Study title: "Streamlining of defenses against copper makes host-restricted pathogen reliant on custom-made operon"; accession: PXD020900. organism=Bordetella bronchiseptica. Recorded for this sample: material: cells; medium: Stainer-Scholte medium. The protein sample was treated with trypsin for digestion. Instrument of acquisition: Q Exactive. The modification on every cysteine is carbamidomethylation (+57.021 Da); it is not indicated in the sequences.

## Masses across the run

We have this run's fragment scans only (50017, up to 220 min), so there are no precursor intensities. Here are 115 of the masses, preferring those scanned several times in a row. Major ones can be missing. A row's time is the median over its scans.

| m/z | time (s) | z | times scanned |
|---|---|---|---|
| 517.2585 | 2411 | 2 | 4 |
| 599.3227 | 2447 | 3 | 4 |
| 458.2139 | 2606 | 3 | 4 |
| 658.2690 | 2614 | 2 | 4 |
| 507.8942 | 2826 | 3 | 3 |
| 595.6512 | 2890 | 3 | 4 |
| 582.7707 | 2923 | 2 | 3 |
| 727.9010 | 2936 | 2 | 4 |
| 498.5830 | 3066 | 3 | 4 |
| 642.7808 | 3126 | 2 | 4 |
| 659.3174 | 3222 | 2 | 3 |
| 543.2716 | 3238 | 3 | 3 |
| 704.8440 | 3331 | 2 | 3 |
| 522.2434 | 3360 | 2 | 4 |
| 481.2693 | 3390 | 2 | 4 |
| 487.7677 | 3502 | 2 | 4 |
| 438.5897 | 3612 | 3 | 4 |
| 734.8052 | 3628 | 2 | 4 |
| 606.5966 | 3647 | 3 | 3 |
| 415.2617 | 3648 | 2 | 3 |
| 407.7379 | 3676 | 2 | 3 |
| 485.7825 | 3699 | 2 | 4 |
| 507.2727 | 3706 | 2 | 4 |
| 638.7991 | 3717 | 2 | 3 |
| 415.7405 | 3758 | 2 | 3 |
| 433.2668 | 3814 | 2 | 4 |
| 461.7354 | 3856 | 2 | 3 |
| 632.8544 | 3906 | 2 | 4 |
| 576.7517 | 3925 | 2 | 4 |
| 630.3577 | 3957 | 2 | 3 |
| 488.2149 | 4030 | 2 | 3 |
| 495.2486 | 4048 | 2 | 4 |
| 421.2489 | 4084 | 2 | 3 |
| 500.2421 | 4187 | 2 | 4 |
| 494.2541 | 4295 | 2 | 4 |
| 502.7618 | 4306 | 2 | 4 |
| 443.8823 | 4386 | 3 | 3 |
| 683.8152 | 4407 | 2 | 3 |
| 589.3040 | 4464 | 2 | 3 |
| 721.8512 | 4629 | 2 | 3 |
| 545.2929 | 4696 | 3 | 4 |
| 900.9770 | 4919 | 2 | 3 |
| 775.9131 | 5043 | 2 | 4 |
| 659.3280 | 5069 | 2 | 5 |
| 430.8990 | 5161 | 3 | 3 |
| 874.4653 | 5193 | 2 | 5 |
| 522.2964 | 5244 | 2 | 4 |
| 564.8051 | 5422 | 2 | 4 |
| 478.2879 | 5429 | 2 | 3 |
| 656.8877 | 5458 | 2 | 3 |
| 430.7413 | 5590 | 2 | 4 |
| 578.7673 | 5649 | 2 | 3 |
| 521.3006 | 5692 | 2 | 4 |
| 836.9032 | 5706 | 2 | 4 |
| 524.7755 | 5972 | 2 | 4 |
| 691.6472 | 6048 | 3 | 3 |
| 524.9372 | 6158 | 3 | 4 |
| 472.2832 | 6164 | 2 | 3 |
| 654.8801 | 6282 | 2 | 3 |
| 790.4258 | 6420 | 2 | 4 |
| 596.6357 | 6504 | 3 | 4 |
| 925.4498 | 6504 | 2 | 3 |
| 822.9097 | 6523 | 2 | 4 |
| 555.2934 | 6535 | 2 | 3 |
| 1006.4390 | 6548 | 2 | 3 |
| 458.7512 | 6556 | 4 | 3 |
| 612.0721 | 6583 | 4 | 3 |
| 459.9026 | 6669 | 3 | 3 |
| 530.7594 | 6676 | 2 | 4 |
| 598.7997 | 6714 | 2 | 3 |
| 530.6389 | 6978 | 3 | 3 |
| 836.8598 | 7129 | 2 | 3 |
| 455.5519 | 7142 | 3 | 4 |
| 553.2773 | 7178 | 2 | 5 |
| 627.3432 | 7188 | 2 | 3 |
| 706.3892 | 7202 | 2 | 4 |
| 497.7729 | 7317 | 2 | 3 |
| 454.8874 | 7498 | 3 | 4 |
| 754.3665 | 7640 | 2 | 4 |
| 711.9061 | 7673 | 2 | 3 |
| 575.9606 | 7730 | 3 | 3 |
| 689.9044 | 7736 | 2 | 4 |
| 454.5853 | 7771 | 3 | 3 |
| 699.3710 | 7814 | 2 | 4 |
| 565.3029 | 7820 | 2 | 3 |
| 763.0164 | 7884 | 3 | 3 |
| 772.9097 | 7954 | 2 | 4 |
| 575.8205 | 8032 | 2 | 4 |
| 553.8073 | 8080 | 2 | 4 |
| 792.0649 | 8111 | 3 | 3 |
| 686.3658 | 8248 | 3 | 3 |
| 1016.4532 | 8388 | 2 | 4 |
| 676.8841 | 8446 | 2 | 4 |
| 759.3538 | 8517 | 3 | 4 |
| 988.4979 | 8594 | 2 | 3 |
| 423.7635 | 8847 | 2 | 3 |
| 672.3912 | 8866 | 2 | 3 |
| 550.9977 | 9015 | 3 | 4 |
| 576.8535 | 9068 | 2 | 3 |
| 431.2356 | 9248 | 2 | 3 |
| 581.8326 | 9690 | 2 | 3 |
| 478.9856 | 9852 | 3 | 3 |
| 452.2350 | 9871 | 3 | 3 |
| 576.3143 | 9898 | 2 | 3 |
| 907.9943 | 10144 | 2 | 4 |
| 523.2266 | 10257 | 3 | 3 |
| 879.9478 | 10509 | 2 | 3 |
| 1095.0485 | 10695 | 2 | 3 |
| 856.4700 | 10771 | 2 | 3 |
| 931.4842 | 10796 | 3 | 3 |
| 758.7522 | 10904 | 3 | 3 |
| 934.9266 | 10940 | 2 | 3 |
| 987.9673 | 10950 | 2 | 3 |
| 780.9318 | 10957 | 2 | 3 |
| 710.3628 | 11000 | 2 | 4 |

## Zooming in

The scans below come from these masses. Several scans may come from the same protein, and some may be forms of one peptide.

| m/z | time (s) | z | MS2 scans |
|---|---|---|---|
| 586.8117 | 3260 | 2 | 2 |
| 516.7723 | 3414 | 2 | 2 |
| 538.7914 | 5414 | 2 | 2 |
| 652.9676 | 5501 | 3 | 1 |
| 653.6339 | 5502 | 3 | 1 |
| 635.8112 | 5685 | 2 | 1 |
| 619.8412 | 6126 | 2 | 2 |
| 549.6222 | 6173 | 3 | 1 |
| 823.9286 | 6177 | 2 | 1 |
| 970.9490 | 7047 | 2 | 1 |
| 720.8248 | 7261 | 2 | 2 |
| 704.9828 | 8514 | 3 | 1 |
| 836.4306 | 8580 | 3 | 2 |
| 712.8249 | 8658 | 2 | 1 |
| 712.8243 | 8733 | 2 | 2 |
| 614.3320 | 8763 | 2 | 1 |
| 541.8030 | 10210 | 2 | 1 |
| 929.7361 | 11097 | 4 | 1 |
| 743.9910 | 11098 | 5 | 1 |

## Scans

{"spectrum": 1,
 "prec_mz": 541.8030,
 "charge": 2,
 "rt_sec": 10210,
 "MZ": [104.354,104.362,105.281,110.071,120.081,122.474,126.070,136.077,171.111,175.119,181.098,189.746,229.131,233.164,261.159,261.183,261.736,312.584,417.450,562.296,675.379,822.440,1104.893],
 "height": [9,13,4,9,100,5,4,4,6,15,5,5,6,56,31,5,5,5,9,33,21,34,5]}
Call: FLFLSATGAR
Confidence: probable, 90%
Close rivals: none
Ion assignments:
- imm(F), 120.081
- a2, 233.164
- y8, 822.440
- y6, 562.296
- b2, 261.159
- y7, 675.379
- y1, 175.119
- y2-17, 229.131

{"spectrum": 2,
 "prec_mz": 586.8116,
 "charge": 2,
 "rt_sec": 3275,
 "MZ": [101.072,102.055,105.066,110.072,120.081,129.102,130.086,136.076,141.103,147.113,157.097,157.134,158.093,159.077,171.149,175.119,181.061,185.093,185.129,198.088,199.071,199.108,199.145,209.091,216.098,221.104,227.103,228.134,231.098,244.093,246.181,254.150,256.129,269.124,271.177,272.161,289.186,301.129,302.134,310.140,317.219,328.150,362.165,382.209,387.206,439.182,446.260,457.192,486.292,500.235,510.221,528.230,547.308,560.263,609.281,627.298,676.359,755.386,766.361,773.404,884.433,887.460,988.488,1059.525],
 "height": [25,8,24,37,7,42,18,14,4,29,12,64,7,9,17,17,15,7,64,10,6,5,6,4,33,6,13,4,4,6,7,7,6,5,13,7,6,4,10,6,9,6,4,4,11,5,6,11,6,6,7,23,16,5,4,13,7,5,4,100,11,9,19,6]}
Call: LASQPETEAVK
Confidence: confident, 99%
Close rivals: none
Ion assignments:
- y7, 773.404
- b2, 185.129
- a2, 157.134
- y1-18, 129.102
- internal-SQ, 216.098
- y1, 147.113
- imm(Q), 101.072
- internal-PETEA, 528.230
- y9, 988.488
- y1-17, 130.086
- y5, 547.308
- internal-PE, 227.103
- internal-PETEAV, 627.298
- y8-17, 884.433
- internal-PETE, 457.192
- y7^2+, 387.206
- internal-SQ-18, 198.088
- internal-TEA, 302.134
- y3, 317.219
- internal-AS, 159.077
- imm(E), 102.055
- b3, 272.161
- b3-18, 254.150
- y2, 246.181
- internal-PET, 328.150
- y10, 1059.525
- y4, 446.260
- internal-PET-18, 310.140
- internal-PE-28, 199.108
- b4-18, 382.209
- internal-PE-18, 209.091
- internal-ET, 231.098

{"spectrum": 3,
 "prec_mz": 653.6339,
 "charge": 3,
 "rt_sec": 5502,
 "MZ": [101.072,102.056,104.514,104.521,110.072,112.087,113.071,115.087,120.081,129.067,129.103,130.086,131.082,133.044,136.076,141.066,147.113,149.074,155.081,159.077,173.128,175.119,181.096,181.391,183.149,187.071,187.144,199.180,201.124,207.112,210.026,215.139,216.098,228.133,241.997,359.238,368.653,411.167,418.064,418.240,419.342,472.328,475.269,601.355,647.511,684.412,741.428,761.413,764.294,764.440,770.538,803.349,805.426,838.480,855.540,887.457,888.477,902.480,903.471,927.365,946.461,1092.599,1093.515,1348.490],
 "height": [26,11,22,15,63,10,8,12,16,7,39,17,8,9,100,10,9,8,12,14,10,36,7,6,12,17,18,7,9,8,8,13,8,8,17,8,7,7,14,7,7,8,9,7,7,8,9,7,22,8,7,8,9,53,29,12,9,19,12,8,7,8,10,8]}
Call: DGTHTDHYQPGM(ox)ELLAR with an M+2 precursor
Confidence: confident, 98%
Close rivals: none
Ion assignments:
- imm(Y), 136.076
- imm(H), 110.072
- y8-64, 838.480
- y1, 175.119
- imm(Q), 101.072
- b7, 764.294
- y8, 902.480
- imm(E), 102.056
- imm(R-17), 112.087
- y7, 805.426
- y7-64, 741.428
- b8, 927.365
- y3, 359.238
- y4, 472.328
- y5, 601.355
- b4, 411.167

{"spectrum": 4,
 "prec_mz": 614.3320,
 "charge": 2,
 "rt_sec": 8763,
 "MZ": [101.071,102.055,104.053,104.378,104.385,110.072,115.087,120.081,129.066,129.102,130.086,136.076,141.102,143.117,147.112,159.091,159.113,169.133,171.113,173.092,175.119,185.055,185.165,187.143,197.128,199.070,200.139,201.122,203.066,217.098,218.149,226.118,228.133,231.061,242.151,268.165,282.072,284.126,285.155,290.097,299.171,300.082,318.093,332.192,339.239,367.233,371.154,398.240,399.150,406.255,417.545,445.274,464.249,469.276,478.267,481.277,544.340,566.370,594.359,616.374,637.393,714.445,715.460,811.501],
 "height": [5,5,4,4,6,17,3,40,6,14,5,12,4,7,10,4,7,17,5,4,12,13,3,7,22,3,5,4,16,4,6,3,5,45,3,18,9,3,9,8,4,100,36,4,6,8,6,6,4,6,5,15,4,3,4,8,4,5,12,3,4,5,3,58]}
Call: DDSVPVAVNLAK
Confidence: confident, 99%
Close rivals: none
Ion assignments:
- b3-18, 300.082
- y8, 811.501
- b2, 231.061
- b3, 318.093
- internal-VP, 197.128
- internal-PVA, 268.165
- internal-VP-28, 169.133
- a2, 203.066
- y4, 445.274
- y1-18, 129.102
- internal-PVAVNL, 594.359
- y1, 147.112
- internal-AVN, 285.155
- internal-VPVA, 367.233
- internal-PVAVN, 481.277
- a3, 290.097
- internal-VA-28, 143.117
- y2, 218.149
- y8^2+, 406.255
- internal-AVNL, 398.240
- internal-VA, 171.113
- y1-17, 130.086
- y2-18, 200.139
- internal-NL, 228.133
- y7, 714.445
- b4-18, 399.150
- internal-NLA, 299.171
- y2-17, 201.122
- y5, 544.340

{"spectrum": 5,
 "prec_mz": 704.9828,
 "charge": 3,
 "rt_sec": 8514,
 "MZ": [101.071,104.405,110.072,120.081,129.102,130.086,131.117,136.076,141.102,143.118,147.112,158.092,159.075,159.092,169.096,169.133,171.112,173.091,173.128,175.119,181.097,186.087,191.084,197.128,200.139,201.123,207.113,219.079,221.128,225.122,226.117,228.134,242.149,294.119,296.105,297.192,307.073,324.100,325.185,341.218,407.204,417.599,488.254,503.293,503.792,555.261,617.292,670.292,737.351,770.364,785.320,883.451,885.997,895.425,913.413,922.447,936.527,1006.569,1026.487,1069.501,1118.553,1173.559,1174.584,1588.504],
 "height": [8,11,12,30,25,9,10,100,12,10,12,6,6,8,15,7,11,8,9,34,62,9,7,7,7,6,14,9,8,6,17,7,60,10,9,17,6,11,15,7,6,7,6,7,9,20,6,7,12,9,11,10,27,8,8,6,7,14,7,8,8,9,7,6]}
Call: YCPAGVYEFIKDDHGADR
Confidence: confident, 99%
Close rivals: none
Ion assignments:
- imm(Y), 136.076
- y3^2+, 181.097
- y1, 175.119
- imm(F), 120.081
- y5, 555.261
- internal-PAG, 226.117
- internal-PAGV, 325.185
- imm(H), 110.072
- y7, 785.320
- b2, 324.100
- a2, 296.105
- y10, 1173.559
- y16^2+, 895.425
- y8, 913.413
- y9, 1026.487
- internal-AGV, 228.134
- y6, 670.292
- y1-17, 158.092
- internal-PAGVYE, 617.292

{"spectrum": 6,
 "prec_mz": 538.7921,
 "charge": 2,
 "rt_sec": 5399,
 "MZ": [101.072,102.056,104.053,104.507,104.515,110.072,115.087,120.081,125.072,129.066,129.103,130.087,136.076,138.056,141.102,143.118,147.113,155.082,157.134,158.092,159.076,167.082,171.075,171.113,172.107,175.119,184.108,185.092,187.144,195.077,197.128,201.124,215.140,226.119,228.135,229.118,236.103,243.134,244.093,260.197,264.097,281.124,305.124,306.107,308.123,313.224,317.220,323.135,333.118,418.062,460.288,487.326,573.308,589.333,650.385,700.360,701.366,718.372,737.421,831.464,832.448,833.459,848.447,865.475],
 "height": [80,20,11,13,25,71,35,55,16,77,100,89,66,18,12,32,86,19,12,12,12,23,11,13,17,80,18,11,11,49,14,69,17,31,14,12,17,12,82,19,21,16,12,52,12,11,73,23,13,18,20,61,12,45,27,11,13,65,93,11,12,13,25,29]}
Call: NPQSYGIGIK
Confidence: confident, 99%
Close rivals: none
Ion assignments:
- y1-18, 129.103
- y7, 737.421
- y1-17, 130.087
- y1, 147.113
- imm(Q), 101.072
- y3, 317.220
- imm(Y), 136.076
- y5, 487.326
- b2-17, 195.077
- y8, 865.475
- y6, 650.385
- y8-17, 848.447
- b3-17, 323.135
- y2, 260.197
- a2, 184.108
- internal-GIG, 228.135
- internal-SYG, 308.123
Another precursor seems to contribute: GADIEETALR (2+), giving b2 129.066, y1 175.119, b3 244.093, y4 460.288, y5 589.333, y6 718.372, y7 831.464

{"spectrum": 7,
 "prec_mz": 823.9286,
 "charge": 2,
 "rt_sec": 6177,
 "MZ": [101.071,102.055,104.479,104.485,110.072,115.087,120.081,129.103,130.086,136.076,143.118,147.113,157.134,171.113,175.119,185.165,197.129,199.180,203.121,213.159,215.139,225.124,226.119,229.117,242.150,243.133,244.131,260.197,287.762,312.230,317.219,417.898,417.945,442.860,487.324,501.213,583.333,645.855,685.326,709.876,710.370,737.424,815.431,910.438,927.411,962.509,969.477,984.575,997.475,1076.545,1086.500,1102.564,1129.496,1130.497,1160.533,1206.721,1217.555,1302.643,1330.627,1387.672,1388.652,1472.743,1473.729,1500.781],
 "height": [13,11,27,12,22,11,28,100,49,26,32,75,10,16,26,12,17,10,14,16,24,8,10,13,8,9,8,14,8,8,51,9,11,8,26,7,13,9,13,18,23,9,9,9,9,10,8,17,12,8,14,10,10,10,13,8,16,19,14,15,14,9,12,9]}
Compared with scan 6, the neutral mass is about 570.27 Da heavier. The peaks in common include that scan's y1, y2, y3, y5 and y7.
Call: LDEGRNPQSYGIGIK
Confidence: confident, 99%
Close rivals: none
Ion assignments:
- y1-18, 129.103
- y1, 147.113
- y3, 317.219
- y1-17, 130.086
- imm(Y), 136.076
- y5, 487.324
- a12, 1302.643
- y13^2+, 709.876
- b11, 1217.555
- b13, 1387.672
- y2, 260.197
- b12, 1330.627
- b10, 1160.533
- imm(Q), 101.071
- b6, 685.326
- b2, 229.117
- b9, 997.475
- imm(E), 102.055
- b8, 910.438
- y7, 737.424
- a9, 969.477

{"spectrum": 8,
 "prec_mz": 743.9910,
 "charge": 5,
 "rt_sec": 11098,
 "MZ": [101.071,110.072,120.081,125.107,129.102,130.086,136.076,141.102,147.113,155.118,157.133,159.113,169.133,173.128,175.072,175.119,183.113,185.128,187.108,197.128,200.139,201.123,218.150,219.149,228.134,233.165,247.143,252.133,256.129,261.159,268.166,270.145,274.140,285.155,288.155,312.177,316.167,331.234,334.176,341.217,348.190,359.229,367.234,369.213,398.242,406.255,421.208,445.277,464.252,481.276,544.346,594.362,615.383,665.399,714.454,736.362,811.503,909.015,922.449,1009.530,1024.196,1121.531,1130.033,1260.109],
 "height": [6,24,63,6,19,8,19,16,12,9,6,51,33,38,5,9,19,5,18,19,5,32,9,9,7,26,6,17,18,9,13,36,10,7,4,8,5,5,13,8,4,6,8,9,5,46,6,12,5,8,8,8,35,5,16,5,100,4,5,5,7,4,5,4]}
Against scan 4, this peptide measures about 2488.27 Da heavier. The peaks in common include scan 4's y1, y2, y4, y5, y7, y8 and y8^2+.
Call: LSSVFISNTNHEENQPVHLTLKDDSVPVAVNLAK
Confidence: probable, 90%
Close rivals: none
Ion assignments:
- y8, 811.503
- imm(F), 120.081
- internal-SV-28, 159.113
- y8^2+, 406.255
- a2, 173.128
- b3-18, 270.145
- y6, 615.383
- internal-PV-28, 169.133
- b2, 201.123
- internal-FI-28, 233.165
- imm(H), 110.072
- y1-18, 129.102
- internal-PV, 197.128
- b2-18, 183.113
- internal-SV, 187.108
- internal-SSV-18, 256.129
- y7, 714.454
- internal-SVF, 334.176
- internal-PVA, 268.166
- y4, 445.277
- y1, 147.113
- internal-SSV, 274.140
- internal-VF-28, 219.149
- b4-18, 369.213
- y2, 218.150
- internal-FI, 261.159
- internal-PVAVNL, 594.362
- y5, 544.346
- internal-VPVA, 367.234
- y1-17, 130.086
- internal-PVAVN, 481.276
- internal-NL, 228.134
- internal-AVN, 285.155
- internal-LA-28, 157.133
- internal-VF, 247.143
- internal-SSVF, 421.208
- imm(Q), 101.071
- internal-SVF-18, 316.167
- internal-SS, 175.072
- y3, 331.234
- internal-AVNL, 398.242
- internal-LA, 185.128
- y2-18, 200.139
- internal-FIS, 348.190
- b3, 288.155

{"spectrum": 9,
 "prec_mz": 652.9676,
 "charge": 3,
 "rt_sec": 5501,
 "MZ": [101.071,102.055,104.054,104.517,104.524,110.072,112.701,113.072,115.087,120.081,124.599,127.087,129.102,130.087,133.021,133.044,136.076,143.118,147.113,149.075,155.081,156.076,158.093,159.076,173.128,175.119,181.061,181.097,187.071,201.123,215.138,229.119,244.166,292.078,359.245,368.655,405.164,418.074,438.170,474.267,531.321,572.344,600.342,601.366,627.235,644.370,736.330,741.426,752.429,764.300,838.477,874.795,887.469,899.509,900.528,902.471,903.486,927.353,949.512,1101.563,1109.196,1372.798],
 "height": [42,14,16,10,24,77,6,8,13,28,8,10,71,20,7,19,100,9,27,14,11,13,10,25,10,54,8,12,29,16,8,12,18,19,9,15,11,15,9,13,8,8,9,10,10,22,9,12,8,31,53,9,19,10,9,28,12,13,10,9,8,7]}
Call: DGTHTDHYQPGM(ox)ELLAR
Confidence: probable, 90%
Close rivals: none
Ion assignments:
- imm(Y), 136.076
- imm(H), 110.072
- y1, 175.119
- y8-64, 838.477
- imm(Q), 101.071
- b7, 764.300
- y8, 902.471
- imm(M), 104.054
- imm(E), 102.055
- b8, 927.353
- y7-64, 741.426
- y5, 601.366
- y1-17, 158.093
- b6, 627.235
- y3, 359.245

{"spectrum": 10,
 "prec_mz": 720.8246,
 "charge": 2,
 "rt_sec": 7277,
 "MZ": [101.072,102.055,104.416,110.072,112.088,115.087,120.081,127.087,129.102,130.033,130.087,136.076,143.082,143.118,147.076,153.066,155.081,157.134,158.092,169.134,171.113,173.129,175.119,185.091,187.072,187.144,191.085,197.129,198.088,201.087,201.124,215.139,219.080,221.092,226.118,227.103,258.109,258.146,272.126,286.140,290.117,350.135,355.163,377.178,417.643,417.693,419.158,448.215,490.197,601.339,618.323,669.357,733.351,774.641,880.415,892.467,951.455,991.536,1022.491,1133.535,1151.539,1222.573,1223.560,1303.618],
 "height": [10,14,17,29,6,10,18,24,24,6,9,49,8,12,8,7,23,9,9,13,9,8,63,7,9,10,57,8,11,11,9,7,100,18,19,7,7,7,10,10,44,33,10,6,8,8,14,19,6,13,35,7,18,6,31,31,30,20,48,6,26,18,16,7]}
Call: M(ox)AAEAAFDAVASDR
Confidence: confident, 99%
Close rivals: none
Ion assignments:
- b2, 219.080
- y1, 175.119
- a2, 191.085
- y10, 1022.491
- b3, 290.117
- y6, 618.323
- y8, 880.415
- y9, 951.455
- y11, 1151.539
- b2-64, 155.081
- b3-64, 226.118
- y4, 448.215
- y7, 733.351
- y12, 1222.573
- imm(F), 120.081
- b4, 419.158
- imm(E), 102.055
- internal-AV-28, 143.118
- internal-AE, 201.087
- internal-DAV, 286.140
- internal-AAE, 272.126
- internal-AA-28, 115.087
- b4-64, 355.163
- internal-DA, 187.072
- y1-17, 158.092
- internal-AV, 171.113
- internal-AA, 143.082
- internal-VAS, 258.146
- y3, 377.178
- b5, 490.197
- imm(R-17), 112.088

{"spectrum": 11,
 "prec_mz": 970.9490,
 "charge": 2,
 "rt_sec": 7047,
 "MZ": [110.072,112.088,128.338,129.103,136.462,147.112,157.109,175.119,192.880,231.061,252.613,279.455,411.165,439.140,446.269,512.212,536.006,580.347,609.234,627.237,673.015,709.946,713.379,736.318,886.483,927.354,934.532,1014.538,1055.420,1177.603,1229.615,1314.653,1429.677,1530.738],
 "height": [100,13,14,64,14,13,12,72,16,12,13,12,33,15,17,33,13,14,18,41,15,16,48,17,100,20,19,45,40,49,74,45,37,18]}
Relative to scan 9, the neutral mass is about 16.00 Da lighter. Shared peaks include scan 9's b6, b8 and y1. Moved by the same mass: that scan's y8 to 886.483.
Call: DGTHTDHYQPGMELLAR
Confidence: probable, 90%
Close rivals: none
Ion assignments:
- imm(H), 110.072
- y8, 886.483
- y1, 175.119
- y10, 1177.603
- y9, 1014.538
- y11, 1314.653
- b6, 627.237
- b9, 1055.420
- y12, 1429.677
- b5, 512.212
- b4, 411.165
- b8, 927.354
- y13, 1530.738
- b6-18, 609.234
- imm(R-17), 112.088
- y1-18, 157.109

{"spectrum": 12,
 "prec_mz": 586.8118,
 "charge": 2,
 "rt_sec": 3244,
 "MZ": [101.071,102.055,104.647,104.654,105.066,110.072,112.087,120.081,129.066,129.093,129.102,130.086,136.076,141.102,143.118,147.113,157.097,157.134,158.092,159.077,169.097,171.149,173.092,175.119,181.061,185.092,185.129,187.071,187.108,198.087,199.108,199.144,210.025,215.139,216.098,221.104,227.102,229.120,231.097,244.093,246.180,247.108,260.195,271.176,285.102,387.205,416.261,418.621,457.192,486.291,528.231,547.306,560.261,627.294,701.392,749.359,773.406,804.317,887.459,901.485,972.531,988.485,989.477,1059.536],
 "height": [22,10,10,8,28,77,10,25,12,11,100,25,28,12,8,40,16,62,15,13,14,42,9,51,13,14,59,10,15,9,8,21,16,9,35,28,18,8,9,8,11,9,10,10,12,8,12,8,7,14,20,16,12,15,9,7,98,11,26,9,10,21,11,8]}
Same precursor as scan 2. Shared peaks include scan 2's b2, y1, y2, y5, y7, y7^2+, y9 and y10.
Call: LASQPETEAVK
Confidence: confident, 99%
Close rivals: none
Ion assignments:
- y1-18, 129.102
- y7, 773.406
- a2, 157.134
- b2, 185.129
- y1, 147.113
- y1-17, 130.086
- imm(Q), 101.071
- y9, 988.485
- internal-PETEA, 528.231
- y5, 547.306
- y2, 246.180
- imm(E), 102.055
- y10, 1059.536
- y7^2+, 387.205
- internal-PETE, 457.192

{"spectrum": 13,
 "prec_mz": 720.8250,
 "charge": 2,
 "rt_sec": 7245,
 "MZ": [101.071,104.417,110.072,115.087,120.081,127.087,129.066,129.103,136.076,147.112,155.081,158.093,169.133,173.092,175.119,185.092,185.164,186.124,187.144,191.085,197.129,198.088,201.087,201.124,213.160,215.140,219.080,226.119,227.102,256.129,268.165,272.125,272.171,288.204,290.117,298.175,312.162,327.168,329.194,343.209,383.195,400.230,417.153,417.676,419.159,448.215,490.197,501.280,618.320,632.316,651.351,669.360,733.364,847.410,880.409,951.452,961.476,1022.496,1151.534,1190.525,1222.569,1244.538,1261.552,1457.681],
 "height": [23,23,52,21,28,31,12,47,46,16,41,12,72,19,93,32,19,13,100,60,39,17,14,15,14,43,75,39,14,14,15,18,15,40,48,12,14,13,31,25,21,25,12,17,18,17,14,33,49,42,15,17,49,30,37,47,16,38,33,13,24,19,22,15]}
The same precursor as scan 10. The peaks in common include that scan's y1, y4, y6, y8, y9, y10, y11 and y12.
Call: M(ox)AAEAAFDAVASDR
Confidence: confident, 99%
Close rivals: none
Ion assignments:
- y1, 175.119
- b2, 219.080
- a2, 191.085
- y6, 618.320
- b3, 290.117
- y9, 951.452
- b2-64, 155.081
- b3-64, 226.119
- y10, 1022.496
- y8, 880.409
- y11, 1151.534
- imm(F), 120.081
- y12, 1222.569
- b4, 419.159
- internal-AAE, 272.125
- y4, 448.215
- b5, 490.197
- y1-17, 158.093

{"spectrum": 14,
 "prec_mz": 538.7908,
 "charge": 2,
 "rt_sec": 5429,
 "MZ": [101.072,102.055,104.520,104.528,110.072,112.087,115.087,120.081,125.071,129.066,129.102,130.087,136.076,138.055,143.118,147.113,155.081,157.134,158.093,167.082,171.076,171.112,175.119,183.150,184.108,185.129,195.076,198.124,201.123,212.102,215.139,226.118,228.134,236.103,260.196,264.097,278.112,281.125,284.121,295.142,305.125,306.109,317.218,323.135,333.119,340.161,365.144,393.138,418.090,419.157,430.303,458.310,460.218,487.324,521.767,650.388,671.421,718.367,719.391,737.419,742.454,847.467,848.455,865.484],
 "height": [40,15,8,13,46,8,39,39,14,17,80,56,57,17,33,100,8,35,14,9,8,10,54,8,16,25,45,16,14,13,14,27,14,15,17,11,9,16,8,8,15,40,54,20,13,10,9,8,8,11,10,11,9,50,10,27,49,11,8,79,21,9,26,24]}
Same precursor as scan 6. Recurring here: scan 6's y1, y2, y3, y5, y6, y7 and y8.
Call: NPQSYGIGIK
Confidence: confident, 99%
Close rivals: none
Ion assignments:
- y1, 147.113
- y1-18, 129.102
- y7, 737.419
- imm(Y), 136.076
- y1-17, 130.087
- y3, 317.218
- y5, 487.324
- b2-17, 195.076
- imm(Q), 101.072
- internal-GI-28, 143.118
- y6, 650.388
- internal-PQ, 226.118
- y8-17, 848.455
- y8, 865.484
- b3-17, 323.135
- y2, 260.196
- internal-PQ-28, 198.124
- a2, 184.108
- internal-GIG, 228.134
- b2, 212.102
- internal-GI, 171.112
- b3, 340.161
- y4, 430.303
- y8-18, 847.467

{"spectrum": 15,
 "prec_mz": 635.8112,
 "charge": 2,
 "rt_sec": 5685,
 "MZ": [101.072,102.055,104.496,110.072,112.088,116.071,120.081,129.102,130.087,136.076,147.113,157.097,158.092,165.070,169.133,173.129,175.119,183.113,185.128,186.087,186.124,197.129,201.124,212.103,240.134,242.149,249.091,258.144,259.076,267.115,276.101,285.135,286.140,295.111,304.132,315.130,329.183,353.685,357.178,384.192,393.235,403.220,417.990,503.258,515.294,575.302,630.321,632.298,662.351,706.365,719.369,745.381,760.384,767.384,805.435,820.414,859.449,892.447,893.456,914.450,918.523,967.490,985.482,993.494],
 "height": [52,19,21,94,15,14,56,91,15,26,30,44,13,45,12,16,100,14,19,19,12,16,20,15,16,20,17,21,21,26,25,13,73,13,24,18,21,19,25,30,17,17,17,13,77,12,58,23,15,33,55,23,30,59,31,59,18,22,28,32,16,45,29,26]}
Call: DGLAFHDGSPVR
Confidence: confident, 99%
Close rivals: none
Ion assignments:
- y1, 175.119
- imm(H), 110.072
- y5, 515.294
- b3, 286.140
- y7, 767.384
- y6, 630.321
- imm(F), 120.081
- y8, 914.450
- y7^2+, 384.192
- y9, 985.482
- b4, 357.178
- a4, 329.183
- a3, 258.144
- internal-GLA, 242.149
- imm(R-17), 112.088
- y1-17, 158.092
Another precursor seems to contribute: VRHPSEVLQVGQEVEAK (3+), giving y1 147.113, b3 393.235, y5 575.302, b6 706.365, y7 760.384, b7 805.435, y8 859.449, b8 918.523

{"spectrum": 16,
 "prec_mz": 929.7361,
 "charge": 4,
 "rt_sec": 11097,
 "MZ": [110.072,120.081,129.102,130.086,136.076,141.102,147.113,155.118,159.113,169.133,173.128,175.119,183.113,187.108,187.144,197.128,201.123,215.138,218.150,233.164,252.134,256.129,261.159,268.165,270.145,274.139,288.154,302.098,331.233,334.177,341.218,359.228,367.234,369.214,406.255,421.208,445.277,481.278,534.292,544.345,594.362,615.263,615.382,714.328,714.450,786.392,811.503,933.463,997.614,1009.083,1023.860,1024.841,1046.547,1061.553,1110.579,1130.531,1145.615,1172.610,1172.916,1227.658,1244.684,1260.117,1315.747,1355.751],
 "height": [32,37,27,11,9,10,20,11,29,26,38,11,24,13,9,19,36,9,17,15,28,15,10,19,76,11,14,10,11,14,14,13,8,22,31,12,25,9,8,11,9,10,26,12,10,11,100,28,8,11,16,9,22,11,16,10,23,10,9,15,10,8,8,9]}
The same neutral mass as scan 8, at another charge and at about the same time. The peaks in common include scan 8's y2, y3, y4, y5, y6, y7, y8 and y8^2+.
Call: LSSVFISNTNHEENQPVHLTLKDDSVPVAVNLAK
Confidence: probable, 90%
Close rivals: none
Ion assignments:
- y8, 811.503
- b3-18, 270.145
- a2, 173.128
- imm(F), 120.081
- b2, 201.123
- imm(H), 110.072
- y8^2+, 406.255
- internal-SV-28, 159.113
- y1-18, 129.102
- y6, 615.382
- internal-PV-28, 169.133
- y4, 445.277
- b2-18, 183.113
- b4-18, 369.214
- y1, 147.113
- internal-PVA, 268.165
- internal-PV, 197.128
- y2, 218.150
- y28^3+, 1023.860
- y30^3+, 1110.579
- internal-SSV-18, 256.129
- y12, 1227.658
- internal-FI-28, 233.164
- internal-SVF, 334.177
- b3, 288.154
- internal-SV, 187.108
- internal-SSVF, 421.208
- y3, 331.233
- internal-SSV, 274.139
- y29^3+, 1061.553
- y1-17, 130.086
- y5, 544.345
- y32^3+, 1172.610
- y7, 714.450
- internal-FI, 261.159
- internal-LT-28, 187.144
- internal-PVAVNL, 594.362
- internal-LT, 215.138
- internal-PVAVN, 481.278
- y13, 1355.751
- internal-VPVA, 367.234
- b5, 534.292

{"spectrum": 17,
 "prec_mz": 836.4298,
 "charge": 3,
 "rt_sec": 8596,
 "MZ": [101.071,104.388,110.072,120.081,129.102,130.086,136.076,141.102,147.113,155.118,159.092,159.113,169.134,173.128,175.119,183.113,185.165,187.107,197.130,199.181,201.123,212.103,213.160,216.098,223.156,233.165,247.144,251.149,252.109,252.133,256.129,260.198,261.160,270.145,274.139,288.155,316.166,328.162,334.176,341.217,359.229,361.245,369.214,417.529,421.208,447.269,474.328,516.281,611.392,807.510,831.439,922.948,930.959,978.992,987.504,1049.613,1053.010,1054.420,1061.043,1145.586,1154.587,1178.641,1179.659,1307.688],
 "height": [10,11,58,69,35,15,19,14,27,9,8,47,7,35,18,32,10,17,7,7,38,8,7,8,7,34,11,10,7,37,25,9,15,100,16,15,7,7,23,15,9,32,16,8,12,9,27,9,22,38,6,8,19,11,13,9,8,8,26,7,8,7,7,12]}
Against scan 16, the neutral mass is about 1208.65 Da lighter. The peaks in common include scan 16's b2, b3 and y1.
Call: LSSVFISNTNHEENQPVHLTLK
Confidence: probable, 90%
Close rivals: none
Ion assignments:
- b3-18, 270.145
- imm(F), 120.081
- imm(H), 110.072
- internal-SV-28, 159.113
- b2, 201.123
- y7, 807.510
- a2, 173.128
- y1-18, 129.102
- internal-FI-28, 233.165
- y3, 361.245
- b2-18, 183.113
- y1, 147.113
- y4, 474.328
- y18^2+, 1061.043
- internal-SSV-18, 256.129
- internal-SVF, 334.176
- y5, 611.392
- y16^2+, 930.959
- internal-SV, 187.107
- b4-18, 369.214
- internal-SSV, 274.139
- internal-FI, 261.160
- b3, 288.155
- y1-17, 130.086
- y17^2+, 987.504
- internal-SSVF, 421.208
- y11, 1307.688
- internal-VF, 247.144
- y17-17^2+, 978.992
- internal-HL, 251.149
- imm(Q), 101.071
- internal-PVHL, 447.269
- b5-18, 516.281
- y9, 1049.613
- y2, 260.198
- internal-NT, 216.098
- internal-SVF-18, 316.166
- internal-HL-28, 223.156
- y20-17^2+, 1145.586
- internal-PV, 197.130
- internal-NH, 252.109
- y10, 1178.641
- internal-PV-28, 169.134

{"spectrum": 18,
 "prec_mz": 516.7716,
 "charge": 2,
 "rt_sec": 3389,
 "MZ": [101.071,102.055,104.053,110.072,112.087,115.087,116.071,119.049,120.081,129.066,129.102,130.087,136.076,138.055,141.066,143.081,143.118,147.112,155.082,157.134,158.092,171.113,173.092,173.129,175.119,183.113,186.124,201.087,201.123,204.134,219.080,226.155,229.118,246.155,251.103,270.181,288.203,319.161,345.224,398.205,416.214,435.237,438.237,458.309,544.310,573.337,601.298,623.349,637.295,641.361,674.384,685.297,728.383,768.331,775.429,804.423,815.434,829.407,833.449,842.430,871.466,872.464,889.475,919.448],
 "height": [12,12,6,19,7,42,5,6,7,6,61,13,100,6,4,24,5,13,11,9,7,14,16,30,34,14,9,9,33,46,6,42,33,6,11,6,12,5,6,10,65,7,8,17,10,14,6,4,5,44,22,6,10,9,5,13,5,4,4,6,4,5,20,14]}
Call: IDYPKPDGK
Confidence: confident, 99%
Close rivals: none
Ion assignments:
- imm(Y), 136.076
- y4, 416.214
- y1-18, 129.102
- y2, 204.134
- y6, 641.361
- b2, 229.118
- a2, 201.123
- y8, 919.448
- y1-17, 130.087
- y1, 147.112
- y7, 804.423
- y5, 544.310
- y4-18, 398.205
- y2-18, 186.124
- internal-PKPD, 438.237
- y3, 319.161
- y6-18, 623.349
- b7, 829.407

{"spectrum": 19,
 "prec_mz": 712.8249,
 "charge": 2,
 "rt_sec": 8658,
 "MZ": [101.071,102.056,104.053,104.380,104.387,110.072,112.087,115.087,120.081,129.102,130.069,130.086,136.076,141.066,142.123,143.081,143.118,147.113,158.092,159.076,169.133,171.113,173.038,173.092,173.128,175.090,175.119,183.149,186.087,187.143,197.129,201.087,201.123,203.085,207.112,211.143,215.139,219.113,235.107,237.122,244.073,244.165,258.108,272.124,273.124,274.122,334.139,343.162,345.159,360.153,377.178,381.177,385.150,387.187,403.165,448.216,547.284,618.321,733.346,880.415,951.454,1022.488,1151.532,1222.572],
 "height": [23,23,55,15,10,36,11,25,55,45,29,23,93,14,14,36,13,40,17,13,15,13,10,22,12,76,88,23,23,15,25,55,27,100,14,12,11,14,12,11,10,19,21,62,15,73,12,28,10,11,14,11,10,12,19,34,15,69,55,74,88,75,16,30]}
Against scan 10, this peptide measures about 16.00 Da lighter. Recurring here: that scan's y4, y6, y7, y8, y9, y10, y11 and y12. Shifted by that mass: that scan's b2 to 203.085, b3 to 274.122, b4 to 403.165.
Call: MAAEAAFDAVASDR
Confidence: confident, 99%
Close rivals: none
Ion assignments:
- b2, 203.085
- y9, 951.454
- y1, 175.119
- a2, 175.090
- y10, 1022.488
- y8, 880.415
- b3, 274.122
- y6, 618.321
- internal-AAE, 272.124
- internal-AE, 201.087
- imm(M), 104.053
- imm(F), 120.081
- y7, 733.346
- internal-AA, 143.081
- y4, 448.216
- y12, 1222.572
- internal-AAEA, 343.162
- internal-AA-28, 115.087
- imm(E), 102.056
- internal-AE-28, 173.092
- b4, 403.165
- y1-17, 158.092
- y11, 1151.532
- y5, 547.284
- internal-AF, 219.113
- internal-AS-18, 141.066
- y3, 377.178
- internal-AS, 159.076
- internal-AV-28, 143.118
- internal-AV, 171.113
- internal-AFD, 334.139
- y3-17, 360.153
- imm(R-17), 112.087
- b4-18, 385.150

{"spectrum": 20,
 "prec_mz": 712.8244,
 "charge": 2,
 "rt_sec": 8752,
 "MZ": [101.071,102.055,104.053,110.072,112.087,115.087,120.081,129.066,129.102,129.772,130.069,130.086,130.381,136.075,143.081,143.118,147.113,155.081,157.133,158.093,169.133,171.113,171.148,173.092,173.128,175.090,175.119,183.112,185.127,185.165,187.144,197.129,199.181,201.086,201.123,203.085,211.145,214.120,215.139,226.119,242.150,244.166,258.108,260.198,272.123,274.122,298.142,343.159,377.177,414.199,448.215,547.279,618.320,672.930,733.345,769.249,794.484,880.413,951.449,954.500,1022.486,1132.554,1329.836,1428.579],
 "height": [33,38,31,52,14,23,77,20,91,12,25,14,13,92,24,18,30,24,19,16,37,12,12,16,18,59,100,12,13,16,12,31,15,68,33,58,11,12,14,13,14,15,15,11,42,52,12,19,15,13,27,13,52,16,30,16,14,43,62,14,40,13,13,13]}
Same precursor as scan 19, but 2 min later. The peaks in common include scan 19's y3, y4, y5, y6, y7, y8, y9 and y10.
Call: MAAEAAFDAVASDR
Confidence: confident, 99%
Close rivals: none
Ion assignments:
- y1, 175.119
- imm(F), 120.081
- y9, 951.449
- a2, 175.090
- b2, 203.085
- b3, 274.122
- y6, 618.320
- y8, 880.413
- internal-AAE, 272.123
- y10, 1022.486
- imm(E), 102.055
- imm(M), 104.053
- y7, 733.345
- y4, 448.215
- internal-AAEA, 343.159
- y1-17, 158.093
- y3, 377.177
- imm(R-17), 112.087
- internal-AVA, 242.150
- y5, 547.279

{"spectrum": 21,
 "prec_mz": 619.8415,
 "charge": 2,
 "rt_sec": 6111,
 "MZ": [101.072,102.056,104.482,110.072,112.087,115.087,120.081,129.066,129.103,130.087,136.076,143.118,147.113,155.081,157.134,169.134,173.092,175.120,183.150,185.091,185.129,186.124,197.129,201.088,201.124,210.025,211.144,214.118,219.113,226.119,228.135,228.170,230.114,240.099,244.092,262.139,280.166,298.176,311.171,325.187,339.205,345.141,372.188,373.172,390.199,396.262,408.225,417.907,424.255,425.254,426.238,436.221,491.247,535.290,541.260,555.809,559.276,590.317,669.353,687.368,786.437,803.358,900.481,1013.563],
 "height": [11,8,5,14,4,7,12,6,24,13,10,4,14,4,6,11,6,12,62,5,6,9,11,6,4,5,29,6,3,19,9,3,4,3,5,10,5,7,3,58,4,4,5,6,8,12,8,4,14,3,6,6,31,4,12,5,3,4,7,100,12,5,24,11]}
Call: GAPLNVPVTQDK
Confidence: confident, 99%
Close rivals: none
Ion assignments:
- y6, 687.368
- internal-PL-28, 183.150
- internal-PLN, 325.187
- y4, 491.247
- internal-PL, 211.144
- y1-18, 129.103
- y8, 900.481
- b3, 226.119
- y1, 147.113
- internal-PLNV, 424.255
- y1-17, 130.087
- y7, 786.437
- internal-PVTQD, 541.260
- a2, 101.072
- internal-VP-28, 169.134
- internal-VP, 197.129
- y9, 1013.563
- y2, 262.139
- internal-NV-28, 186.124
- internal-LN, 228.135
- y3, 390.199
- internal-PVT, 298.176
- y6-18, 669.353
- b2, 129.066
- internal-PVTQ, 426.238
- y3-17, 373.172
- internal-NV, 214.118
- b5-17, 436.221
- y3-18, 372.188
- y10^2+, 555.809
- internal-PVT-18, 280.166
- internal-QD, 244.092
- b4, 339.205
- internal-VT, 201.124
- internal-TQ, 230.114
- internal-TQD, 345.141
- b6-17, 535.290
- y5, 590.317
- internal-NVP, 311.171

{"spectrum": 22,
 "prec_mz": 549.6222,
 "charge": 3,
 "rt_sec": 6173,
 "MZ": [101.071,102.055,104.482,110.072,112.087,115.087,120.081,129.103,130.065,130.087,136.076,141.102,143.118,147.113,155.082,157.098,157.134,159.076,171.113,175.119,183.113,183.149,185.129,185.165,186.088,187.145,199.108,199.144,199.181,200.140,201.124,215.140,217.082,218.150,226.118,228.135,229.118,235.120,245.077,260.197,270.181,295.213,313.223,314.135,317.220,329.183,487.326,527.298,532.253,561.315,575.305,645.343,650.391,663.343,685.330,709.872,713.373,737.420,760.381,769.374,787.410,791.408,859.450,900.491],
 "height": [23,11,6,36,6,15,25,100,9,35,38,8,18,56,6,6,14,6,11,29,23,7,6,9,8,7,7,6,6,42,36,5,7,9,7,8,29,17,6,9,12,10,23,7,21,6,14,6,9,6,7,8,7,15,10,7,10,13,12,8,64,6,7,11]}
Same neutral mass as scan 7, at another charge and at about the same time. Recurring here: scan 7's b2, b6, y1, y2, y3, y5, y7 and y13^2+.
Call: LDEGRNPQSYGIGIK
Confidence: confident, 99%
Close rivals: none
Ion assignments:
- y1-18, 129.103
- y1, 147.113
- imm(Y), 136.076
- a2, 201.124
- y1-17, 130.087
- b2, 229.118
- imm(Q), 101.071
- y3, 317.220
- y5, 487.326
- y7, 737.420
- imm(E), 102.055
- b6, 685.330
- y2, 260.197
- y12^2+, 645.343
- internal-GIG, 228.135
- y13^2+, 709.872
- y6, 650.391
- imm(R-17), 112.087
Another precursor seems to contribute: AKIPESWLR (2+), giving y1 175.119, b2 200.140, b3 313.223, y4 561.315, y6 787.410, y7 900.491

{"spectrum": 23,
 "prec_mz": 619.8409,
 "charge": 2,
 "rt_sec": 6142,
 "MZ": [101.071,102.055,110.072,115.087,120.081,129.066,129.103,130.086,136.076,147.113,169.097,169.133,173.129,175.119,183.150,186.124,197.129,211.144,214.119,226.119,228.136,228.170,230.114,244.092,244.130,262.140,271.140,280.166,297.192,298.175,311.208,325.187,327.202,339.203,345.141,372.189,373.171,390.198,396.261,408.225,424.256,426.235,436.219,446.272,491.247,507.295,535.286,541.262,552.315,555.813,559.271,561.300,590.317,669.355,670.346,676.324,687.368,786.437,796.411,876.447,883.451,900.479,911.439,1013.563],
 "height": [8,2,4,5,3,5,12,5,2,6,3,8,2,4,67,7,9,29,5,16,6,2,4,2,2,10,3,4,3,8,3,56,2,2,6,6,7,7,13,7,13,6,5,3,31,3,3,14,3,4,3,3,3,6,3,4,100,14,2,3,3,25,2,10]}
Same precursor as scan 21. The peaks in common include scan 21's y3, y4, y5, y6, y7, y8, y9 and y10^2+.
Call: GAPLNVPVTQDK
Confidence: confident, 99%
Close rivals: none
Ion assignments:
- y6, 687.368
- internal-PL-28, 183.150
- internal-PLN, 325.187
- y4, 491.247
- internal-PL, 211.144
- y8, 900.479
- b3, 226.119
- y7, 786.437
- internal-PVTQD, 541.262
- internal-PLNV, 424.256
- y1-18, 129.103
- y2, 262.140
- y9, 1013.563
- internal-VP, 197.129
- a2, 101.071
- internal-VP-28, 169.133
- internal-PVT, 298.175
- internal-NV-28, 186.124
- y3, 390.198
- y3-17, 373.171
- internal-TQD, 345.141
- y1, 147.113
- y6-18, 669.355
- internal-PVTQ, 426.235
- internal-LN, 228.136
- y3-18, 372.189
- internal-NV, 214.119
- y1-17, 130.086
- b5-17, 436.219
- b2, 129.066
- internal-PVT-18, 280.166
- internal-TQ, 230.114
- y10^2+, 555.813
- y5, 590.317
- y6-17, 670.346
- y8-17, 883.451
- a4, 311.208
- b6-17, 535.286
- internal-AP, 169.097
- b6, 552.315
- b4, 339.203
- internal-LNV, 327.202
- y2-18, 244.130
- internal-QD, 244.092
Another precursor seems to contribute: NNGVKDNELTVDDSALR (3+), giving y1 175.119, y4 446.272, y5 561.300, y6 676.324, y8 876.447

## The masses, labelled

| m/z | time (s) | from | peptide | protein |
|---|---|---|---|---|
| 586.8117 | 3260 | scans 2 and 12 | LASQPETEAVK | ABC transporter, substrate-binding protein, family 5 (A0ABR4RHN7) |
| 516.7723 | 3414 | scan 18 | IDYPKPDGK | Electron transfer flavoprotein-ubiquinone oxidoreductase (A0A0H3LU86) |
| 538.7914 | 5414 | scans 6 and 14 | NPQSYGIGIK | Electron transfer flavoprotein-ubiquinone oxidoreductase (A0A0H3LU86) |
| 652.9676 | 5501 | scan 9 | DGTHTDHYQPGM(ox)ELLAR | Electron transfer flavoprotein-ubiquinone oxidoreductase (A0A0H3LU86) |
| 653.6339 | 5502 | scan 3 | DGTHTDHYQPGM(ox)ELLAR with an M+2 precursor | Electron transfer flavoprotein-ubiquinone oxidoreductase (A0A0H3LU86) |
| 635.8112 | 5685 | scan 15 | DGLAFHDGSPVR | ABC transporter, substrate-binding protein, family 5 (A0ABR4RHN7) |
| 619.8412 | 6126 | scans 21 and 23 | GAPLNVPVTQDK | Electron transfer flavoprotein-ubiquinone oxidoreductase (A0A0H3LU86) |
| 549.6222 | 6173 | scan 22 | LDEGRNPQSYGIGIK | Electron transfer flavoprotein-ubiquinone oxidoreductase (A0A0H3LU86) |
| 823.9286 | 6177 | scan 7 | LDEGRNPQSYGIGIK | Electron transfer flavoprotein-ubiquinone oxidoreductase (A0A0H3LU86) |
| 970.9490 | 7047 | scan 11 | DGTHTDHYQPGMELLAR | Electron transfer flavoprotein-ubiquinone oxidoreductase (A0A0H3LU86) |
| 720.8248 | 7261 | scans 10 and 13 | M(ox)AAEAAFDAVASDR | Electron transfer flavoprotein-ubiquinone oxidoreductase (A0A0H3LU86) |
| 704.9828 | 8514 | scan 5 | YCPAGVYEFIKDDHGADR | Electron transfer flavoprotein-ubiquinone oxidoreductase (A0A0H3LU86) |
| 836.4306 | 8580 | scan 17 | LSSVFISNTNHEENQPVHLTLK | Electron transfer flavoprotein-ubiquinone oxidoreductase (A0A0H3LU86) |
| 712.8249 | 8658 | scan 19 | MAAEAAFDAVASDR | Electron transfer flavoprotein-ubiquinone oxidoreductase (A0A0H3LU86) |
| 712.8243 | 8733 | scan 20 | MAAEAAFDAVASDR | Electron transfer flavoprotein-ubiquinone oxidoreductase (A0A0H3LU86) |
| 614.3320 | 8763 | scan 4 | DDSVPVAVNLAK | Electron transfer flavoprotein-ubiquinone oxidoreductase (A0A0H3LU86) |
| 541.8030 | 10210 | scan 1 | FLFLSATGAR | Electron transfer flavoprotein-ubiquinone oxidoreductase (A0A0H3LU86) |
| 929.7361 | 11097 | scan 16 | LSSVFISNTNHEENQPVHLTLKDDSVPVAVNLAK | Electron transfer flavoprotein-ubiquinone oxidoreductase (A0A0H3LU86) |
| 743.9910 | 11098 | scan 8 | LSSVFISNTNHEENQPVHLTLKDDSVPVAVNLAK | Electron transfer flavoprotein-ubiquinone oxidoreductase (A0A0H3LU86) |

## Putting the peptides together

- Scans 1, 3, 4, 5, 6, 7, 8, 9, 10, 11, 13, 14, 16, 17, 18, 19, 20, 21, 22 and 23: 11 peptides of Electron transfer flavoprotein-ubiquinone oxidoreductase (BB3719, A0A0H3LU86). These scans cover residues 69-90, 159-175, 197-211, 342-355, 431-439, 445-478 and 486-503 of its 542 residues.
- Scans 2, 12 and 15: 2 peptides of ABC transporter, substrate-binding protein, family 5 (L490_0689, A0ABR4RHN7). These scans cover residues 96-107 and 173-183 of its 530 residues.